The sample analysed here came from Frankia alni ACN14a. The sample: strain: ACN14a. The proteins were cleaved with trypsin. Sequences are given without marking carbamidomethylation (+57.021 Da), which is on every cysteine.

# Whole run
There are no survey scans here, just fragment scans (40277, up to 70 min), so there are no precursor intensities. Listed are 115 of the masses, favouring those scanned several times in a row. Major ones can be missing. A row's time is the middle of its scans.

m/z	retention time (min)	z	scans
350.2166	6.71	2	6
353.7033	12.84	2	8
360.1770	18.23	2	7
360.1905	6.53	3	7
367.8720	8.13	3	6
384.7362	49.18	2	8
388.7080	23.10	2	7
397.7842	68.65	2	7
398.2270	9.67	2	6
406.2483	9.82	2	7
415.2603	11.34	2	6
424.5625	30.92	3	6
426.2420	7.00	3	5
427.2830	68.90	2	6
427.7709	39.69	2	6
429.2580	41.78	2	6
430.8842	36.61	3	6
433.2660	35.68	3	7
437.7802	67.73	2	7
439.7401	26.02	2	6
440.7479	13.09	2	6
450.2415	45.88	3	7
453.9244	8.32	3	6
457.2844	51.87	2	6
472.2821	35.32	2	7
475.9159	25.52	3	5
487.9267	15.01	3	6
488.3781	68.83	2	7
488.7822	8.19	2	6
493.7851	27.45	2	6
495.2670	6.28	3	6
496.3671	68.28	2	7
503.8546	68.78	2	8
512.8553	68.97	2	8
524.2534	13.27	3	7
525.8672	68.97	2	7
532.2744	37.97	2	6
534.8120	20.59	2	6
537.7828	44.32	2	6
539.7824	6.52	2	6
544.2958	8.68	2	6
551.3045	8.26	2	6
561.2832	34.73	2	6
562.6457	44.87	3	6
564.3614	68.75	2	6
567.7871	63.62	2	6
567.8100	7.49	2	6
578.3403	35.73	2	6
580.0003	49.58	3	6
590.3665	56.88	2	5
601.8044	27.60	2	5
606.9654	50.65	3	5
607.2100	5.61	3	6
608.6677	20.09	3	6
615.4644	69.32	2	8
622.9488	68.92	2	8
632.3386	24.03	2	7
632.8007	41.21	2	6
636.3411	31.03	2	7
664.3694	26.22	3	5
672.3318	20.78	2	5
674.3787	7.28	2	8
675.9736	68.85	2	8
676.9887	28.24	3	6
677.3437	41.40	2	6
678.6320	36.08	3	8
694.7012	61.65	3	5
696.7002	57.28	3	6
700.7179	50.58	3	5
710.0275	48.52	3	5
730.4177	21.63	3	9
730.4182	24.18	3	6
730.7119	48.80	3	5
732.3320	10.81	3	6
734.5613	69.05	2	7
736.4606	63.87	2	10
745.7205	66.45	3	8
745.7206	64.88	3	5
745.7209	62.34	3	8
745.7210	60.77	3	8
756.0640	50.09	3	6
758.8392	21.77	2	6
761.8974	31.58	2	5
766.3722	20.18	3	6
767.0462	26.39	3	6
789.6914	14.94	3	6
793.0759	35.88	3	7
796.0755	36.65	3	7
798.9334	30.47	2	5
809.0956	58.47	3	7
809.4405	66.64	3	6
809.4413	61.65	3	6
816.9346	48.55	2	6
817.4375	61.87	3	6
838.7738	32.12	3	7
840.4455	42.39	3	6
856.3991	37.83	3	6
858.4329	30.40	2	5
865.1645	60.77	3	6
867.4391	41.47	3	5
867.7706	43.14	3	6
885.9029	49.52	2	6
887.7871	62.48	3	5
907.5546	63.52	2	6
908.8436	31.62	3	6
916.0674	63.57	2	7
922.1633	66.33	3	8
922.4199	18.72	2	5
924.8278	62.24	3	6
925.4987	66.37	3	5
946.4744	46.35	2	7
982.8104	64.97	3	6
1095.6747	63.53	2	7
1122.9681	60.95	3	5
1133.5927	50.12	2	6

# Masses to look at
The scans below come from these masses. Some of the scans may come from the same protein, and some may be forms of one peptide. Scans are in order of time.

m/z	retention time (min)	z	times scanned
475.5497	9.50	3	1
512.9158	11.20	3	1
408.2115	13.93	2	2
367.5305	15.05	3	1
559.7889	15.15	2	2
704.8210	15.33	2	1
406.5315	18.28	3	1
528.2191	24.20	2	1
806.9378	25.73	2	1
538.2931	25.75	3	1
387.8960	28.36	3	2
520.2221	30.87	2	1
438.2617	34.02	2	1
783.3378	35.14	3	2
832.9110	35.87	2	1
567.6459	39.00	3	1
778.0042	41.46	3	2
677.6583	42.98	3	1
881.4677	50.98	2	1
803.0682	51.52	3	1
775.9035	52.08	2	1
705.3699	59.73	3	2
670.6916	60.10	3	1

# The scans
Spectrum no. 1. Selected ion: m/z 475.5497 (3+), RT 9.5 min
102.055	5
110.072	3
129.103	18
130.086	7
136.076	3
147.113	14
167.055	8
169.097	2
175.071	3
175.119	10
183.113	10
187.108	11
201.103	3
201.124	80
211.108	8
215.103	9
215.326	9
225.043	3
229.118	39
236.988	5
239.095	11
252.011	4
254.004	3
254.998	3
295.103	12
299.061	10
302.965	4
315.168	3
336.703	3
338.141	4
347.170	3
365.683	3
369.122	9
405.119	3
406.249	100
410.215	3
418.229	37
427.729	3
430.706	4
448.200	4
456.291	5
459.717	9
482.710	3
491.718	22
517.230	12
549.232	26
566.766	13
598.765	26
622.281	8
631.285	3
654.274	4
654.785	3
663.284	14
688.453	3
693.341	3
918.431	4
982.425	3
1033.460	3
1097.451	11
Ions assigned:
- y1, 147.113
- y5, 693.341
- y5²⁺, 347.170
- y7²⁺, 448.200
- y8, 982.425
- y8²⁺, 491.718
- y9, 1097.451
- y9²⁺, 549.232
- y10²⁺, 598.765
- y11²⁺, 663.284
- b2, 229.118
- y1-H2O, 129.103
- y1-NH3, 130.086
- y8-CH4SO, 918.431
- y8-CH4SO²⁺, 459.717
- y8-H2O²⁺, 482.710
- y9-CH4SO, 1033.460
- y9-CH4SO²⁺, 517.230
- y10-CH4SO²⁺, 566.766
- y11-CH4SO²⁺, 631.285
- y11-H2O²⁺, 654.274
- b2-H2O, 211.108
- a2, 201.124
- SS internal, 175.071
- VD-CO internal, 187.108
- VD internal, 215.103
- immonium E, 102.055
Assignment: VEVDSSDDRM[+15.9949]QK - 0.99

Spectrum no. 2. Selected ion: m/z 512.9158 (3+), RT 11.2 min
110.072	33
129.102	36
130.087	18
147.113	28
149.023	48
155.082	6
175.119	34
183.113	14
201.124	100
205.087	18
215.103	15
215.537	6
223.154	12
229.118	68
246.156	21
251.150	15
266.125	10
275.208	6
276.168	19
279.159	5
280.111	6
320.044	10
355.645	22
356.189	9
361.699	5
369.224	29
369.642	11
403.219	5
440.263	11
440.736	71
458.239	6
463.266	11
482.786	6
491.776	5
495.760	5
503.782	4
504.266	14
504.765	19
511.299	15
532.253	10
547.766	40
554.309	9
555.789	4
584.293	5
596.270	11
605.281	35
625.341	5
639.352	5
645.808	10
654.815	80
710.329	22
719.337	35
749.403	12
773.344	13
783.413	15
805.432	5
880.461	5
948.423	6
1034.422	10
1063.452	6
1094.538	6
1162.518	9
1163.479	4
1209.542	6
Compared with scan 1, the neutral mass is about 112.10 Da heavier. Recurring here: that scan's b2 and y1. Moved by the same mass, divided by the ion's charge: that scan's y5 to 805.432 (y6 here), y5²⁺ to 403.219 (y6²⁺ here), y8²⁺ to 547.766 (y9²⁺ here), y9²⁺ to 605.281 (y10²⁺ here), y10²⁺ to 654.815 (y11²⁺ here).
Ions assigned:
- y1, 147.113
- y2, 275.208
- y6, 805.432
- y6²⁺, 403.219
- y9²⁺, 547.766
- y10²⁺, 605.281
- y11²⁺, 654.815
- y12²⁺, 719.337
- b2, 229.118
- y1-H2O, 129.102
- y1-NH3, 130.087
- y10-H2O²⁺, 596.270
- y11-H2O²⁺, 645.808
- y12-H2O²⁺, 710.329
- a2, 201.124
- VD internal, 215.103
Assignment: VEVDSSDDRMQKK - 0.99

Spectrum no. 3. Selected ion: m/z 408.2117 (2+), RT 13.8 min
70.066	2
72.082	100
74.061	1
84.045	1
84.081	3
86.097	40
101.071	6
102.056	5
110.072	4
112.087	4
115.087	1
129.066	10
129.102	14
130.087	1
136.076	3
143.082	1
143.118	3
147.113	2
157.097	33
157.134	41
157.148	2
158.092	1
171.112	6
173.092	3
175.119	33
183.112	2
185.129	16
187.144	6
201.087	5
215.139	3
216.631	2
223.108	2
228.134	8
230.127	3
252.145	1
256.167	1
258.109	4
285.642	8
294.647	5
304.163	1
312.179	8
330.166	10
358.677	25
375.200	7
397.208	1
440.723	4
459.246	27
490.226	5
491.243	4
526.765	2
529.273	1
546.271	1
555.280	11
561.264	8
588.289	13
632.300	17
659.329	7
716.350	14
Ions assigned:
- y1, 175.119
- y2, 312.179
- y3, 459.246
- y4, 588.289
- y4²⁺, 294.647
- y5, 659.329
- y5²⁺, 330.166
- y6, 716.350
- y6²⁺, 358.677
- b2, 157.097
- b3, 228.134
- y1-NH3, 158.092
- y4-H2O²⁺, 285.642
- a2, 129.102
- GA-CO internal, 101.071
- GA internal, 129.066
- AE-CO internal, 173.092
- AE internal, 201.087
- GAE internal, 258.109
- immonium V, 72.082
- immonium E-H2O, 84.045
- immonium E, 102.056
- immonium H, 110.072
- immonium R-NH3, 112.087
Assignment: VGAEFHR - 0.99
Probable co-eluting peptide: ALAADAER (2+), giving b2 185.129, b3 256.167, y2 304.163, y3 375.200, y4 490.226, y5 561.264, y6 632.300

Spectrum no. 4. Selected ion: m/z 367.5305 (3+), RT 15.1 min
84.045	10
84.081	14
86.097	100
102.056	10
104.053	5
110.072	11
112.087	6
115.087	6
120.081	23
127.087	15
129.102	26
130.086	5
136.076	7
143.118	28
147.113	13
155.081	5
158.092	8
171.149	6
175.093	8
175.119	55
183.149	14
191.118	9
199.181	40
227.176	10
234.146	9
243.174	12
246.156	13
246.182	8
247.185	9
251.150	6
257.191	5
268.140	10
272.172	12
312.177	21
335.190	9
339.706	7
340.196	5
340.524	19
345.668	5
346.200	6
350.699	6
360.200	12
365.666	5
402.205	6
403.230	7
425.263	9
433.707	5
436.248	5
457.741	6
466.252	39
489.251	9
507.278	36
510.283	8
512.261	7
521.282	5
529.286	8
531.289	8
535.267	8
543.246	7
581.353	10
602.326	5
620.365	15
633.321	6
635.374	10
Ions assigned:
- y1, 175.119
- y2, 312.177
- y3, 425.263
- b4, 529.286
- y1-NH3, 158.092
- b2-NH3, 268.140
- b4-NH3, 512.261
- precursor-CH4SO³⁺, 346.200
- immonium Q-NH3, 84.045
- immonium L/I, 86.097
- immonium M, 104.053
- immonium H, 110.072
- immonium R-NH3, 112.087
- immonium F, 120.081
Assignment: QRPFM[+15.9949]IHR - 0.98

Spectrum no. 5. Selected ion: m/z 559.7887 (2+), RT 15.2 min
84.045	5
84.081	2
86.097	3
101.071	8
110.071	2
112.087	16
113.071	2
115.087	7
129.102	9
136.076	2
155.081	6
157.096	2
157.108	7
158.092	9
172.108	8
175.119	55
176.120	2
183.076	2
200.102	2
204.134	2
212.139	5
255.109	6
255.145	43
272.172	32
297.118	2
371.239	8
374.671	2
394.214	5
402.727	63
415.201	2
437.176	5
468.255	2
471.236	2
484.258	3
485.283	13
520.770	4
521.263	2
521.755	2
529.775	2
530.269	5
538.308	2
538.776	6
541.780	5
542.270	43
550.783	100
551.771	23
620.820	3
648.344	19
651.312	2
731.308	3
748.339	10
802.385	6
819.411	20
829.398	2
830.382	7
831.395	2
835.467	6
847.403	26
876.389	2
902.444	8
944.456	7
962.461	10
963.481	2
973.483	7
Ions assigned:
- y1, 175.119
- y2, 272.172
- y3, 371.239
- y4, 485.283
- y5, 648.344
- y6²⁺, 402.727
- b2, 200.102
- b4, 471.236
- b6, 748.339
- b6²⁺, 374.671
- b7, 847.403
- b8, 944.456
- y1-H2O, 157.108
- y1-NH3, 158.092
- y2-NH3, 255.145
- y4-NH3, 468.255
- y6-NH3²⁺, 394.214
- y7-NH3, 902.444
- y8-NH3, 973.483
- b2-NH3, 183.076
- b3-H2O, 297.118
- b6-NH3, 731.308
- b7-H2O, 829.398
- b7-NH3, 830.382
- b7-H2O²⁺, 415.201
- a1, 101.071
- a2, 172.108
- a7, 819.411
- precursor-H2O²⁺, 550.783
- immonium Q-NH3, 84.045
- immonium R-NH3, 112.087
- immonium Y, 136.076
- y1 isotope, 176.120
Assignment: QADRYNVPR - 0.99

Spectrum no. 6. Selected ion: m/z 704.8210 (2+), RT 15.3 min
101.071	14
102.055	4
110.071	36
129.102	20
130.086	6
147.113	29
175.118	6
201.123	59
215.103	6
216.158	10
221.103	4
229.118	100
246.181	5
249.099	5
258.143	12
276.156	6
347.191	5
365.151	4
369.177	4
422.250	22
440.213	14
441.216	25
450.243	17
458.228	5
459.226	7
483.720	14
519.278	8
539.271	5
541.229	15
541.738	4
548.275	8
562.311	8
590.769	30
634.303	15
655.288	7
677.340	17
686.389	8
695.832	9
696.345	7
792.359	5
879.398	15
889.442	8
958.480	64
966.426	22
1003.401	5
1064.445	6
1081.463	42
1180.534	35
Relative to scan 1, the neutral mass is about 16.00 Da lighter. The peaks in common include scan 1's b2 and y1. Moved by the same mass, divided by the ion's charge: scan 1's y5 to 677.340, y8 to 966.426, y8²⁺ to 483.720, y9 to 1081.463, y9²⁺ to 541.229.
Ions assigned:
- y1, 147.113
- y4, 562.311
- y5, 677.340
- y6, 792.359
- y7, 879.398
- y8, 966.426
- y8²⁺, 483.720
- y9, 1081.463
- y9²⁺, 541.229
- y10, 1180.534
- y10²⁺, 590.769
- y11²⁺, 655.288
- b2, 229.118
- y1-H2O, 129.102
- y1-NH3, 130.086
- y2-NH3, 258.143
- y9-NH3, 1064.445
- a2, 201.123
- VD internal, 215.103
- immonium Q, 101.071
- immonium E, 102.055
Assignment: VEVDSSDDRMQK - 0.99

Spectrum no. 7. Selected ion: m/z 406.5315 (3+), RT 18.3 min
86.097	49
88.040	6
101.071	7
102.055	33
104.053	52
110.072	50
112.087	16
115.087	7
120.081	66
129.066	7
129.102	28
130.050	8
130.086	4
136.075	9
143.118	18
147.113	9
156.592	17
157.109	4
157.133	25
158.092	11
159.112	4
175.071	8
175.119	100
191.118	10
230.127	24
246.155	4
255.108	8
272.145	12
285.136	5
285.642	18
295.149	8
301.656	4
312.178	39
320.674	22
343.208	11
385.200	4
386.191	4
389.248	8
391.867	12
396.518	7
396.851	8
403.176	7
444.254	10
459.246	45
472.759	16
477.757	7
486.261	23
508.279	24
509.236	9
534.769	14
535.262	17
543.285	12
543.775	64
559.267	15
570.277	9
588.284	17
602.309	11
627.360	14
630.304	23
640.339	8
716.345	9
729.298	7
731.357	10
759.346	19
Compared with scan 3, the neutral mass is about 402.16 Da heavier. Recurring here: scan 3's y1, y2, y3, y4 and y6. Shifted by that mass: that scan's b2 to 559.267 (b5 here), b3 to 630.304 (b6 here).
Ions assigned:
- y1, 175.119
- y2, 312.178
- y2²⁺, 156.592
- y3, 459.246
- y3²⁺, 230.127
- y4, 588.284
- y6, 716.345
- y8²⁺, 486.261
- y9²⁺, 543.775
- b3, 403.176
- b5, 559.267
- b6, 630.304
- b7, 759.346
- y1-H2O, 157.109
- y1-NH3, 158.092
- y2-NH3, 295.149
- y4-H2O, 570.277
- y4-H2O²⁺, 285.642
- y9-H2O²⁺, 534.769
- y9-NH3²⁺, 535.262
- a6, 602.309
- GA-CO internal, 101.071
- GA internal, 129.066
- FH internal, 285.136
- immonium D, 88.040
- immonium E, 102.055
- immonium M, 104.053
- immonium H, 110.072
- immonium R-NH3, 112.087
- immonium F, 120.081
Assignment: MDRVGAEFHR - 0.99

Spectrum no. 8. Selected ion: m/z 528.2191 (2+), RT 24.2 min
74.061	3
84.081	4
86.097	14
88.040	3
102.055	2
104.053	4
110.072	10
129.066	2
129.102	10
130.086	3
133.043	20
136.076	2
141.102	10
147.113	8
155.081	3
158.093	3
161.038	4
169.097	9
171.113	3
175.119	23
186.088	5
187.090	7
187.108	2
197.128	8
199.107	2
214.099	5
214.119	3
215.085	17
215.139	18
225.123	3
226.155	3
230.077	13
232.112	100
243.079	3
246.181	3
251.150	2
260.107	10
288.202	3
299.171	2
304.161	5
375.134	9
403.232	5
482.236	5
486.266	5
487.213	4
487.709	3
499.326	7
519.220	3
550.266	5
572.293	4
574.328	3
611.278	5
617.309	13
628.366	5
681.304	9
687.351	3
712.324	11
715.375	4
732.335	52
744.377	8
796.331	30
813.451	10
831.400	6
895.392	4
Ions assigned:
- y1, 175.119
- y2, 304.161
- y3, 403.232
- y4, 550.266
- y5, 681.304
- y6, 796.331
- y7, 895.392
- b2, 260.107
- b3, 375.134
- y1-NH3, 158.093
- y4-CH4SO, 486.266
- y5-CH4SO, 617.309
- y6-CH4SO, 732.335
- y7-CH4SO, 831.400
- a1, 133.043
- a2, 232.112
- precursor-H2O²⁺, 519.220
- immonium D, 88.040
- immonium E, 102.055
- immonium M, 104.053
Assignment: CVDMM[+15.9949]VER - 0.95

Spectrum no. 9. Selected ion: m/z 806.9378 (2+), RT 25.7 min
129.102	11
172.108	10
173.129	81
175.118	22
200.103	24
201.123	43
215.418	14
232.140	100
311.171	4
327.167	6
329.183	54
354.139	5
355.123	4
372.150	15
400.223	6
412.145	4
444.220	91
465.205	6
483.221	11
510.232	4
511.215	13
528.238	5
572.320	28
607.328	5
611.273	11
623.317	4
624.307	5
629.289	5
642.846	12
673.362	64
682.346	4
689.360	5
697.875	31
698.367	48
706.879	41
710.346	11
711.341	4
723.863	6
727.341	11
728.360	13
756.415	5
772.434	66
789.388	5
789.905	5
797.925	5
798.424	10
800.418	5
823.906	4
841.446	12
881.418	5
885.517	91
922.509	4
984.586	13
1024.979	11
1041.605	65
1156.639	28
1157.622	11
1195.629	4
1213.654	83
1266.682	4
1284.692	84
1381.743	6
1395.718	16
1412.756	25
Ions assigned:
- y1, 175.118
- y2, 232.140
- y4, 444.220
- y5, 572.320
- y6, 673.362
- y7, 772.434
- y8, 885.517
- y9, 984.586
- y10, 1041.605
- y11, 1156.639
- y12, 1213.654
- y12²⁺, 607.328
- y13, 1284.692
- y13²⁺, 642.846
- y14, 1412.756
- y14²⁺, 706.879
- y15²⁺, 756.415
- b2, 201.123
- b3, 329.183
- b4, 400.223
- b7, 629.289
- b8, 728.360
- b9, 841.446
- b14, 1381.743
- y12-H2O, 1195.629
- y14-NH3, 1395.718
- y14-H2O²⁺, 697.875
- y14-NH3²⁺, 698.367
- b3-H2O, 311.171
- b7-H2O, 611.273
- b8-H2O, 710.346
- b8-NH3, 711.341
- b10-H2O, 922.509
- a2, 173.129
- precursor-H2O²⁺, 797.925
- precursor-NH3²⁺, 798.424
- QA-CO internal, 172.108
- QA internal, 200.103
- QAGD internal, 372.150
Assignment: TVQAGDGVIVTKPDGR - 0.99

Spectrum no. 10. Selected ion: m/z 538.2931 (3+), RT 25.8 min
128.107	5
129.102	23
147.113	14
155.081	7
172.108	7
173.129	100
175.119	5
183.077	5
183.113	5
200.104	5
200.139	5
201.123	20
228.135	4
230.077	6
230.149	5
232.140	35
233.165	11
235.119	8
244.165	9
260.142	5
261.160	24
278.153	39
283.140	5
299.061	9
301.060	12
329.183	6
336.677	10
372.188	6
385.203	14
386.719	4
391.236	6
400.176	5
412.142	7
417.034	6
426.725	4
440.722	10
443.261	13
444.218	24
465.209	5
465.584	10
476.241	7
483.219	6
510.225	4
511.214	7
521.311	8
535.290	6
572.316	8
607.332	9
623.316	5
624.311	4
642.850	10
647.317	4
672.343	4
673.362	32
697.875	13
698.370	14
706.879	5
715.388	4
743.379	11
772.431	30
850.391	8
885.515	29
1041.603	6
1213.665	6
Same neutral mass as scan 9, at another charge and at about the same time. The peaks in common include that scan's y6, y7, y8, y10, y12, y12²⁺, y13²⁺ and y14²⁺.
Ions assigned:
- y1, 175.119
- y2, 232.140
- y4, 444.218
- y5, 572.316
- y6, 673.362
- y7, 772.431
- y7²⁺, 386.719
- y8, 885.515
- y8²⁺, 443.261
- y10, 1041.603
- y10²⁺, 521.311
- y12, 1213.665
- y12²⁺, 607.332
- y13²⁺, 642.850
- y14²⁺, 706.879
- b2, 201.123
- b3, 329.183
- y14-H2O²⁺, 697.875
- y14-NH3²⁺, 698.370
- b2-H2O, 183.113
- a2, 173.129
- QA-CO internal, 172.108
- QA internal, 200.104
- VQ-CO internal, 200.139
- VQ internal, 228.135
- GDG internal, 230.077
- TK internal, 230.149
Assignment: TVQAGDGVIVTKPDGR - 0.99

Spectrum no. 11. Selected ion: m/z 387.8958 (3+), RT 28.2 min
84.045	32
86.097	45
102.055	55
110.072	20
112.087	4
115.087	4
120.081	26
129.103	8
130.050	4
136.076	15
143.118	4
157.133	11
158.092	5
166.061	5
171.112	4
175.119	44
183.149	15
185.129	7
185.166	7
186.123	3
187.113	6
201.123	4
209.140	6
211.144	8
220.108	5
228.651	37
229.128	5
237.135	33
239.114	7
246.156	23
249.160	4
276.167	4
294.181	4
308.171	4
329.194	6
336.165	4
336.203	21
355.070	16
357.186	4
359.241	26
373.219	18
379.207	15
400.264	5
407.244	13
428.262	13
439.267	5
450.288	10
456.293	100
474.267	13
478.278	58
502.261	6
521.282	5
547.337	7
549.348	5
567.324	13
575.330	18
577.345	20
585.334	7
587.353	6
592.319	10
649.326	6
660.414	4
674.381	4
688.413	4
Ions assigned:
- y1, 175.119
- y2, 246.156
- y3, 359.241
- y4, 456.293
- y4²⁺, 228.651
- y5, 585.334
- y8³⁺, 276.167
- b2, 237.135
- b3, 336.203
- b4, 407.244
- b5, 478.278
- b6, 577.345
- y1-NH3, 158.092
- y2-NH3, 229.128
- y4-NH3, 439.267
- y5-H2O, 567.324
- a2, 209.140
- a6, 549.348
- VA-CO internal, 143.118
- LA-CO internal, 157.133
- VA internal, 171.112
- PL-CO internal, 183.149
- LA internal, 185.129
- PL internal, 211.144
- HVA internal, 308.171
- HVAA internal, 379.207
- immonium E-H2O, 84.045
- immonium L/I, 86.097
- immonium E, 102.055
- immonium H, 110.072
- immonium R-NH3, 112.087
Assignment: VHVAAVEPLAR - 0.99

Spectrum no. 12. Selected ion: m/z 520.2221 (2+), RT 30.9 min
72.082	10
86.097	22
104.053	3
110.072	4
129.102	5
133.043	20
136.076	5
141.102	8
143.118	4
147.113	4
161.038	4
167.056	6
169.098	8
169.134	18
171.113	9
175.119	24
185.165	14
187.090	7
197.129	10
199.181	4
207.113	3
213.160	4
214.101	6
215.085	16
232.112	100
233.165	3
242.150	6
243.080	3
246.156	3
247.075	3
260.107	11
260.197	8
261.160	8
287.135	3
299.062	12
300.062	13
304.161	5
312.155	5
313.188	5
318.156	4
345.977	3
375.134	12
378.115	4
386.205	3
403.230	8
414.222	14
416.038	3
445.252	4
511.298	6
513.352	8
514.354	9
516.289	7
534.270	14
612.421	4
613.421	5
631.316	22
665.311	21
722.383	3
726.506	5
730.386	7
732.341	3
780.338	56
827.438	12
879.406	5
Against scan 8, this peptide measures about 15.99 Da lighter. The peaks in common include scan 8's b2, b3, y1, y2 and y3. Moved by the same mass: that scan's y4 to 534.270, y5 to 665.311, y6 to 780.338, y7 to 879.406.
Ions assigned:
- y1, 175.119
- y2, 304.161
- y3, 403.230
- y4, 534.270
- y5, 665.311
- y6, 780.338
- y7, 879.406
- b2, 260.107
- b3, 375.134
- y2-NH3, 287.135
- y3-NH3, 386.205
- a1, 133.043
- a2, 232.112
- DM internal, 247.075
- DMM internal, 378.115
- immonium V, 72.082
- immonium M, 104.053
Assignment: CVDMMVER - 0.99
Probable co-eluting peptide: LGAALVPIRK (2+), giving y1 147.113, b2 171.113, b3 242.150, b4 313.188, y4 513.352, y5 612.421

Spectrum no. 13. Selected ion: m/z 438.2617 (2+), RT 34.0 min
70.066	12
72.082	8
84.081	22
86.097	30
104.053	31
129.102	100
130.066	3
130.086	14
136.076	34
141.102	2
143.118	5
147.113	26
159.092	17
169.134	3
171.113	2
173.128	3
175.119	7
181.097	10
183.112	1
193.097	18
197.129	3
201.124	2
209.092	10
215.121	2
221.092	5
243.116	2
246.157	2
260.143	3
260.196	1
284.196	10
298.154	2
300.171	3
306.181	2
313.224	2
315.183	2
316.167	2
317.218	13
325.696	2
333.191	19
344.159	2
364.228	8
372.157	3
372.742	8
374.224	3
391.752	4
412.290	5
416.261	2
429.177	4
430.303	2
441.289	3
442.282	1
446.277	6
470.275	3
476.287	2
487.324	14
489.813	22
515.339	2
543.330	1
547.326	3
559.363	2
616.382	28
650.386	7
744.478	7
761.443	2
Ions assigned:
- y1, 147.113
- y2, 333.191
- y3, 446.277
- y4, 559.363
- y5, 616.382
- y6, 744.478
- y6²⁺, 372.742
- b2, 260.143
- b5, 543.330
- y1-H2O, 129.102
- y1-NH3, 130.086
- y2-H2O, 315.183
- y2-NH3, 316.167
- y6-NH3²⁺, 364.228
- b2-NH3, 243.116
- a5, 515.339
- GLL internal, 284.196
- KGLL internal, 412.290
- GLLW internal, 470.275
- immonium K-NH3, 84.081
- immonium L/I, 86.097
- immonium M, 104.053
- immonium W, 159.092
Assignment: MKGLLWK - 0.99

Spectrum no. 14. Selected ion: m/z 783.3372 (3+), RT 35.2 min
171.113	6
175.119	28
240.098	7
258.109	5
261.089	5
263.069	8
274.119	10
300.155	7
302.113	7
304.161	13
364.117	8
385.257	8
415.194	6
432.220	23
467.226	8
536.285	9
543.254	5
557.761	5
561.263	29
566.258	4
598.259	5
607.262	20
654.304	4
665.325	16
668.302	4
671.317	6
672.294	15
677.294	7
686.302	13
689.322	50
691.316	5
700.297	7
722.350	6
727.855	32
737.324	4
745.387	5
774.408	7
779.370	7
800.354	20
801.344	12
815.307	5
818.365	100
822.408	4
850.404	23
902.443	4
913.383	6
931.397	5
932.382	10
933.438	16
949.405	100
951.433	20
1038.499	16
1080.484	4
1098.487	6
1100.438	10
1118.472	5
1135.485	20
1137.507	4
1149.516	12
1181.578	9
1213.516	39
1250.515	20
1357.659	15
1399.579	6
Ions assigned:
- y1, 175.119
- y2, 304.161
- y3, 432.220
- y4, 561.263
- y5, 689.322
- y6, 818.365
- y7, 949.405
- y8, 1135.485
- y9, 1250.515
- b2, 171.113
- b3, 300.155
- b5, 536.285
- b6, 665.325
- b7, 722.350
- b8, 779.370
- b9, 850.404
- b11, 1098.487
- b12, 1213.516
- b12²⁺, 607.262
- b13²⁺, 700.297
- y3-NH3, 415.194
- y4-H2O, 543.254
- y5-H2O, 671.317
- y5-NH3, 672.294
- y6-H2O, 800.354
- y6-NH3, 801.344
- y7-H2O, 931.397
- y7-NH3, 932.382
- b10-H2O, 933.438
- b10-H2O²⁺, 467.226
- b11-H2O, 1080.484
- b12-CH4SO, 1149.516
- b12-H2O²⁺, 598.259
- a9, 822.408
- EQ-H2O internal, 240.098
- EQ internal, 258.109
- ME internal, 261.089
- M[+15.9949]D internal, 263.069
- DW-CO internal, 274.119
- DW internal, 302.113
- TM[+15.9949]D internal, 364.117
Assignment: IGEVHEGGATM[+15.9949]DWMEQEQER - 0.99

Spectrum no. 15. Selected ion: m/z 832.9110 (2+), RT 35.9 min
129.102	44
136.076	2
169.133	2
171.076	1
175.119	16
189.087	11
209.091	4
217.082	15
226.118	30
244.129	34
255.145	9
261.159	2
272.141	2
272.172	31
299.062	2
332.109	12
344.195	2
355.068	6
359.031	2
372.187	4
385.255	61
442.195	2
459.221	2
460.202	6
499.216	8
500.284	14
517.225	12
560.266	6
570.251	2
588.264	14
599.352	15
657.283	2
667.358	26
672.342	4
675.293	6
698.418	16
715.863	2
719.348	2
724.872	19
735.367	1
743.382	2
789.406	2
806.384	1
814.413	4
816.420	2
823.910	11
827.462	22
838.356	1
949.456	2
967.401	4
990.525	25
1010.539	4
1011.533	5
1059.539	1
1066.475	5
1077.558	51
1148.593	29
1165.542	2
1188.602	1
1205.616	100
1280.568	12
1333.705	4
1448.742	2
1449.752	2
Ions assigned:
- y1, 175.119
- y2, 272.172
- y3, 385.255
- y4, 500.284
- y5, 599.352
- y6, 698.418
- y7, 827.462
- y8, 990.525
- y9, 1077.558
- y10, 1148.593
- y11, 1205.616
- y12, 1333.705
- y12²⁺, 667.358
- y13, 1448.742
- y13²⁺, 724.872
- b2, 217.082
- b3, 332.109
- b4, 460.202
- b5, 517.225
- b6, 588.264
- b7, 675.293
- b8, 838.356
- b9, 967.401
- b10, 1066.475
- b11, 1165.542
- b12, 1280.568
- y2-NH3, 255.145
- y9-H2O, 1059.539
- y13-H2O²⁺, 715.863
- b4-H2O, 442.195
- b5-H2O, 499.216
- b6-H2O, 570.251
- b7-H2O, 657.283
- a2, 189.087
- a6, 560.266
- precursor-H2O²⁺, 823.910
- DK internal, 244.129
- KGAS internal, 344.195
- DKGA internal, 372.187
- immonium Y, 136.076
- y13 isotope, 1449.752
Assignment: SEDKGASYEVVDIPR - 0.99

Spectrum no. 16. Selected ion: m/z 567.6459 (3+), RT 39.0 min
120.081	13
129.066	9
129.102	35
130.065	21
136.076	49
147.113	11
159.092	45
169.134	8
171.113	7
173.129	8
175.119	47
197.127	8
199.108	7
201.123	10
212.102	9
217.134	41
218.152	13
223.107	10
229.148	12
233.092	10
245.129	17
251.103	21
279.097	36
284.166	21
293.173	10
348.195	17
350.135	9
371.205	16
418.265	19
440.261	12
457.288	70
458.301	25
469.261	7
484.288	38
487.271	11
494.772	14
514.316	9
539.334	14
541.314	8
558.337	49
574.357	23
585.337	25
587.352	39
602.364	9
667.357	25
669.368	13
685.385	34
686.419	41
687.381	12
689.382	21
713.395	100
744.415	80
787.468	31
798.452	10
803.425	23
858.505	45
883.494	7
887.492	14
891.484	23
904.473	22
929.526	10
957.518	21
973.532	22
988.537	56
Ions assigned:
- y1, 175.119
- y4, 457.288
- y4²⁺, 229.148
- y5, 558.337
- y6, 744.415
- y7, 891.484
- y8, 988.537
- y8²⁺, 494.772
- b3, 371.205
- b4, 484.288
- b5, 585.337
- b5²⁺, 293.173
- b6, 713.395
- b8, 957.518
- y4-NH3, 440.261
- y5-NH3, 541.314
- b5-H2O²⁺, 284.166
- b6-H2O²⁺, 348.195
- a8, 929.526
- TP-CO internal, 171.113
- TP internal, 199.108
- PF-CO internal, 217.134
- PF internal, 245.129
- immonium F, 120.081
- immonium W, 159.092
Assignment: RDVLTQPFWTPGKR - 0.99

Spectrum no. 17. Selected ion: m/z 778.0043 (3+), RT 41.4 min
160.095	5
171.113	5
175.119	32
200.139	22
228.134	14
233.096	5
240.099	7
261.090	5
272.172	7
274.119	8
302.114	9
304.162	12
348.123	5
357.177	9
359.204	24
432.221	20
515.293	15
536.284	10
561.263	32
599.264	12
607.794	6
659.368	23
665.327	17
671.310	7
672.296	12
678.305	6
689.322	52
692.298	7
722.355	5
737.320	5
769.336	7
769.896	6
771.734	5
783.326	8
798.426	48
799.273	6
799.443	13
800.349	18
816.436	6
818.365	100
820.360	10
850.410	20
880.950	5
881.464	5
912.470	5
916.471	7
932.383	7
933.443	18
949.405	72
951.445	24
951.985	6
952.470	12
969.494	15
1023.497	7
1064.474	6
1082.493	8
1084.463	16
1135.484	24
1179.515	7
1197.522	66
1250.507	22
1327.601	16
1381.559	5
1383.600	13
Against scan 14, this peptide measures about 16.00 Da lighter. Shared peaks include that scan's y2, y3, y4, y5, y6, y7, y8 and y9. Moved by the same mass, divided by the ion's charge: that scan's b11 to 1082.493, b12 to 1197.522, b12²⁺ to 599.264, b13²⁺ to 692.298.
Ions assigned:
- y1, 175.119
- y2, 304.162
- y3, 432.221
- y4, 561.263
- y5, 689.322
- y6, 818.365
- y7, 949.405
- y8, 1135.484
- y9, 1250.507
- y10, 1381.559
- b2, 171.113
- b5, 536.284
- b6, 665.327
- b9, 850.410
- b10, 951.445
- b11, 1082.493
- b12, 1197.522
- b12²⁺, 599.264
- b13, 1383.600
- b13²⁺, 692.298
- y5-H2O, 671.310
- y5-NH3, 672.296
- y6-H2O, 800.349
- y7-NH3, 932.383
- b10-H2O, 933.443
- b12-H2O, 1179.515
- TM internal, 233.096
- ME internal, 261.090
- DW-CO internal, 274.119
- DW internal, 302.114
- TMD internal, 348.123
Assignment: IGEVHEGGATMDWMEQEQER - 0.99

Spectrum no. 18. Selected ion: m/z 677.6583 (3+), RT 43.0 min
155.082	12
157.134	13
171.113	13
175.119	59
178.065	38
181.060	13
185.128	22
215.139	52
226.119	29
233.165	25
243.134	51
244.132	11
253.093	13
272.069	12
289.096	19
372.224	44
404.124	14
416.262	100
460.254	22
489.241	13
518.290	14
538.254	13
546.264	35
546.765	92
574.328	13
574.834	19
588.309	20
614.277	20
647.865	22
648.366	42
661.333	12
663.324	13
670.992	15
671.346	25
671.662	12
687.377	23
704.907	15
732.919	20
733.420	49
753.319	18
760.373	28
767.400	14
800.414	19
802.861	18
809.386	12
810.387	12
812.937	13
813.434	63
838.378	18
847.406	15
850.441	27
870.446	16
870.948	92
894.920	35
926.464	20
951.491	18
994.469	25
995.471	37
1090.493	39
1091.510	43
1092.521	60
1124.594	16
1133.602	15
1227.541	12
Ions assigned:
- y1, 175.119
- y6, 663.324
- y7, 760.373
- y8, 847.406
- y11, 1090.493
- y12, 1227.541
- y12²⁺, 614.277
- y14²⁺, 753.319
- y15²⁺, 802.861
- y16²⁺, 838.378
- y17²⁺, 894.920
- b2, 243.134
- a2, 215.139
- PGA internal, 226.119
Assignment: LELAVYDHGGESPGASWSR - 0.99

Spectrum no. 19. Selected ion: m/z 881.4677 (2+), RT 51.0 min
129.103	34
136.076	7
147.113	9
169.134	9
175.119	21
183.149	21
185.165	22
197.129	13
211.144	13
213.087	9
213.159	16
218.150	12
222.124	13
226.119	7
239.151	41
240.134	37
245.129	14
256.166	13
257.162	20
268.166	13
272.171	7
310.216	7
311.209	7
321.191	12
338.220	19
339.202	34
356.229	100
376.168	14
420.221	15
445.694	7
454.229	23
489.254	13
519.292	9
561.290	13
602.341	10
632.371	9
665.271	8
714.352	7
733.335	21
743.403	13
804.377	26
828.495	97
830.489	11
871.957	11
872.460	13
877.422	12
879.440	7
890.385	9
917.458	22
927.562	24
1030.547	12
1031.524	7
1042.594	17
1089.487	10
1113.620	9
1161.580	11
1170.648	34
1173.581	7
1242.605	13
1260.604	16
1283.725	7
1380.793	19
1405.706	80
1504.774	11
Ions assigned:
- y1, 147.113
- y2, 218.150
- y5, 561.290
- y7, 733.335
- y8, 804.377
- y9, 917.458
- y10, 1030.547
- y11, 1161.580
- y13, 1405.706
- y14, 1504.774
- b2, 257.162
- b3, 356.229
- y1-H2O, 129.103
- b2-H2O, 239.151
- b2-NH3, 240.134
- b3-H2O, 338.220
- b3-NH3, 339.202
- precursor-H2O²⁺, 871.957
- precursor-NH3²⁺, 872.460
- VP-CO internal, 169.134
- VP internal, 197.129
- PF internal, 245.129
- PFM internal, 376.168
- PFML internal, 489.254
- PFMLL internal, 602.341
Assignment: QKVPFMLLAGDEDVAK via the M+1 peak - 0.99

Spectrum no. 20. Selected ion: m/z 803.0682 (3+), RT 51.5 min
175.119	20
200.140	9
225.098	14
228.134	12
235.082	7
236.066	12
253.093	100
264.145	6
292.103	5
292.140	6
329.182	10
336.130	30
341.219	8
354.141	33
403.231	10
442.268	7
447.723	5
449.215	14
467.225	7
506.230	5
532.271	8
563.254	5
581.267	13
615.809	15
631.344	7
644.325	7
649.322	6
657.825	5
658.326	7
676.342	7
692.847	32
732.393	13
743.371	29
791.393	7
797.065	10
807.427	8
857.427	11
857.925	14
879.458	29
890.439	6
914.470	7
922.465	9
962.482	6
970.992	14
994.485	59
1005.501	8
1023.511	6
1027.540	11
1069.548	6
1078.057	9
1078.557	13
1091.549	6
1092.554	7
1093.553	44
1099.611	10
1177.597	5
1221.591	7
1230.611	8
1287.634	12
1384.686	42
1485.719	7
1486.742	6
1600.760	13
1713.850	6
Ions assigned:
- y1, 175.119
- y3, 403.231
- y4, 532.271
- y5, 631.344
- y6, 732.393
- y7, 879.458
- y8, 994.485
- y9, 1093.553
- y10, 1230.611
- y10²⁺, 615.809
- y11, 1287.634
- y11²⁺, 644.325
- y12, 1384.686
- y12²⁺, 692.847
- y13²⁺, 743.371
- y14, 1600.760
- y15, 1713.850
- y15²⁺, 857.427
- y17²⁺, 970.992
- y18²⁺, 1027.540
- y19²⁺, 1078.057
- b2, 253.093
- b3, 354.141
- b4, 467.225
- b5, 581.267
- b8, 922.465
- b9, 1023.511
- b12²⁺, 657.825
- y17-NH3²⁺, 962.482
- y19-NH3²⁺, 1069.548
- b2-H2O, 235.082
- b3-H2O, 336.130
- b4-H2O, 449.215
- b5-H2O, 563.254
- b6-H2O, 676.342
- b9-H2O, 1005.501
- a2, 225.098
- precursor-H2O³⁺, 797.065
- IN-CO internal, 200.140
- IN internal, 228.134
- PGH internal, 292.140
- TIN internal, 329.182
- INI internal, 341.219
- TINI internal, 442.268
- b12²⁺ isotope, 658.326
- y15²⁺ isotope, 857.925
- y19²⁺ isotope, 1078.557
Assignment: DHTINIIDTPGHVDFTVEVER - 0.99

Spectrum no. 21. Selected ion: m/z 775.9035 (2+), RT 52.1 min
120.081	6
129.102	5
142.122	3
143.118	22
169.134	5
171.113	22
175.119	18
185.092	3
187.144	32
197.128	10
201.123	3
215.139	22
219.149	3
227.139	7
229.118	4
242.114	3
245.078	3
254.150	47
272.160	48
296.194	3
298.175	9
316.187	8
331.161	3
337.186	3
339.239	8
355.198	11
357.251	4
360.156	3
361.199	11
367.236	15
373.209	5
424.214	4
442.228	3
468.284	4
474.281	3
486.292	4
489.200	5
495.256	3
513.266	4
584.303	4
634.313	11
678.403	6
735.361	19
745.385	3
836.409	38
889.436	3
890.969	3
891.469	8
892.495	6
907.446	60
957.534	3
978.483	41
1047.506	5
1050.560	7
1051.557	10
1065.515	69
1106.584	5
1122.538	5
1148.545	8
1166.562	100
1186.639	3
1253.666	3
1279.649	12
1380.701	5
Ions assigned:
- y1, 175.119
- y2, 361.199
- y3, 474.281
- y4, 634.313
- y5, 735.361
- y6, 836.409
- y7, 907.446
- y8, 978.483
- y9, 1065.515
- y10, 1166.562
- y11, 1279.649
- y12, 1380.701
- b2, 171.113
- b3, 272.160
- b5, 486.292
- y7-H2O, 889.436
- y9-H2O, 1047.506
- y10-H2O, 1148.545
- b3-H2O, 254.150
- b4-H2O, 367.236
- b5-H2O, 468.284
- a2, 143.118
- IT-CO internal, 187.144
- IT-H2O internal, 197.128
- IT internal, 215.139
- TIT internal, 316.187
- TSAA internal, 331.161
- ITSA internal, 373.209
Assignment: GITITSAATTCIWR - 0.99
Probable co-eluting peptide: SPLFDVDVPVVAHR (2+), giving b2 185.092, b3 298.175, y6 678.403, y8 892.495, y11 1253.666

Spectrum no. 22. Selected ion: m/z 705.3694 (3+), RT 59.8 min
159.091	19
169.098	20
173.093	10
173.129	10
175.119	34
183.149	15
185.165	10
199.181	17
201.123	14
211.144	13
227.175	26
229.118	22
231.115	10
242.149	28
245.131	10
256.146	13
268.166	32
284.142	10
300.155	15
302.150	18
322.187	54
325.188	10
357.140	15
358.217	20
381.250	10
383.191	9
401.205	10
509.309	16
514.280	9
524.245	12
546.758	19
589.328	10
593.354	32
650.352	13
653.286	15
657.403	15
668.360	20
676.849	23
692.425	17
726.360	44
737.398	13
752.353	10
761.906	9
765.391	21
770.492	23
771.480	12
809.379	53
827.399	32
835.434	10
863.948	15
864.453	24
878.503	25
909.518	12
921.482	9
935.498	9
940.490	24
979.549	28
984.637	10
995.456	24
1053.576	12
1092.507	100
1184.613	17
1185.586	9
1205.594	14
Ions assigned:
- y1, 175.119
- y2, 322.187
- y4, 524.245
- y5, 653.286
- y6, 752.353
- y7, 809.379
- y8, 995.456
- y9, 1092.507
- y9²⁺, 546.758
- y10, 1205.594
- b2, 229.118
- b3, 300.155
- b4, 401.205
- b7, 668.360
- b4-H2O, 383.191
- b7-H2O, 650.352
- a2, 201.123
- PAV internal, 268.166
- PAVI internal, 381.250
- PAVIQ internal, 509.309
- immonium W, 159.091
Assignment: LDATPAVIQLPWGVESDFR - 0.99

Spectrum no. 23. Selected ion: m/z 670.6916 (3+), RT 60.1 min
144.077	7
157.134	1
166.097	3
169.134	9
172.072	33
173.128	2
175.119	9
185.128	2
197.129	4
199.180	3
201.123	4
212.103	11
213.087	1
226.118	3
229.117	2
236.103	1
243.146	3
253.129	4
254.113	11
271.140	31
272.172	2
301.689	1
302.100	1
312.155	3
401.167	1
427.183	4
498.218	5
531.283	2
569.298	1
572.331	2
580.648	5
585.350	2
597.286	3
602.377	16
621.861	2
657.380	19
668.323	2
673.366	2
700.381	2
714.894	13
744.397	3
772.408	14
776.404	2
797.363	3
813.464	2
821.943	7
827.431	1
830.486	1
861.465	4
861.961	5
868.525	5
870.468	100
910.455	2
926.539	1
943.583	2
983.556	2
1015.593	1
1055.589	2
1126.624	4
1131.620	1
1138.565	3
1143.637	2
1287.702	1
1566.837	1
Ions assigned:
- y1, 175.119
- y5, 602.377
- y5²⁺, 301.689
- y7, 830.486
- y10, 1143.637
- y10²⁺, 572.331
- y11²⁺, 621.861
- y12²⁺, 657.380
- y13²⁺, 714.894
- y14²⁺, 772.408
- y15²⁺, 821.943
- y16²⁺, 870.468
- y16³⁺, 580.648
- b2, 172.072
- b3, 271.140
- y5-NH3, 585.350
- y6-NH3, 700.381
- y7-NH3, 813.464
- y8-NH3, 926.539
- y9-NH3, 1055.589
- y10-NH3, 1126.624
- y16-H2O²⁺, 861.465
- y16-NH3²⁺, 861.961
- b3-H2O, 253.129
- b3-NH3, 254.113
- a2, 144.077
- a3, 243.146
- VP-CO internal, 169.134
- VT-CO internal, 173.128
- VP internal, 197.129
- VT internal, 201.123
- LD internal, 229.117
- DDA internal, 302.100
- PVD internal, 312.155
- VDDA internal, 401.167
- PVDD internal, 427.183
- PVDDA internal, 498.218
- PVDDAV internal, 597.286
Assignment: NGVPVDDAVAEILDAVTRR - 0.99

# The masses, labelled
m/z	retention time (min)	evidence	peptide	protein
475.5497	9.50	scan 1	VEVDSSDDRM[+15.9949]QK	thrS
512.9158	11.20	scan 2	VEVDSSDDRMQKK	thrS
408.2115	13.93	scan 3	VGAEFHR	fusA
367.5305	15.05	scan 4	QRPFM[+15.9949]IHR	thrS
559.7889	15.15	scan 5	QADRYNVPR	fusA
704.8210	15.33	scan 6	VEVDSSDDRMQK	thrS
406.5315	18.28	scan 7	MDRVGAEFHR	fusA
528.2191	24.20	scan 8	CVDMM[+15.9949]VER	fusA
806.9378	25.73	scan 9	TVQAGDGVIVTKPDGR	Possible iron-chelator utilization protein (Q0RE81)
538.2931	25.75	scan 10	TVQAGDGVIVTKPDGR	Possible iron-chelator utilization protein (Q0RE81)
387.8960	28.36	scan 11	VHVAAVEPLAR	Possible iron-chelator utilization protein (Q0RE81)
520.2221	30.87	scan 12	CVDMMVER	fusA
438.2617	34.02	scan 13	MKGLLWK	fusA
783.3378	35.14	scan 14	IGEVHEGGATM[+15.9949]DWMEQEQER	fusA
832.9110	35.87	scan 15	SEDKGASYEVVDIPR	fusA
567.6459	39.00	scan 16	RDVLTQPFWTPGKR	Possible iron-chelator utilization protein (Q0RE81)
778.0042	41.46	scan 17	IGEVHEGGATMDWMEQEQER	fusA
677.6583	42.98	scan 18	LELAVYDHGGESPGASWSR	Possible iron-chelator utilization protein (Q0RE81)
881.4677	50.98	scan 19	QKVPFMLLAGDEDVAK via the M+1 peak	thrS
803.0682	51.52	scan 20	DHTINIIDTPGHVDFTVEVER	fusA
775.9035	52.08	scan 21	GITITSAATTCIWR	fusA
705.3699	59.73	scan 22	LDATPAVIQLPWGVESDFR	fusA
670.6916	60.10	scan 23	NGVPVDDAVAEILDAVTRR	thrS

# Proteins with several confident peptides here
- Scans 1, 2, 4, 6, 19 and 23: 5 peptides of Threonine--tRNA ligase (thrS, Q0RFD7). These scans cover residues 559-566, 623-635, 642-657 and 671-689 of its 692 residues.
- Scans 3, 5, 7, 8, 12, 13, 14, 15, 17, 20, 21 and 22: 10 peptides of Elongation factor G (fusA, Q0RRS4). These scans cover residues 42-96, 124-132, 139-175 and 183-204 of its 698 residues.
- Scans 9, 10, 11, 16 and 18: 4 peptides of Possible iron-chelator utilization protein (FRAAL5597, Q0RE81). These scans cover residues 5-15, 73-107 and 220-233 of its 236 residues.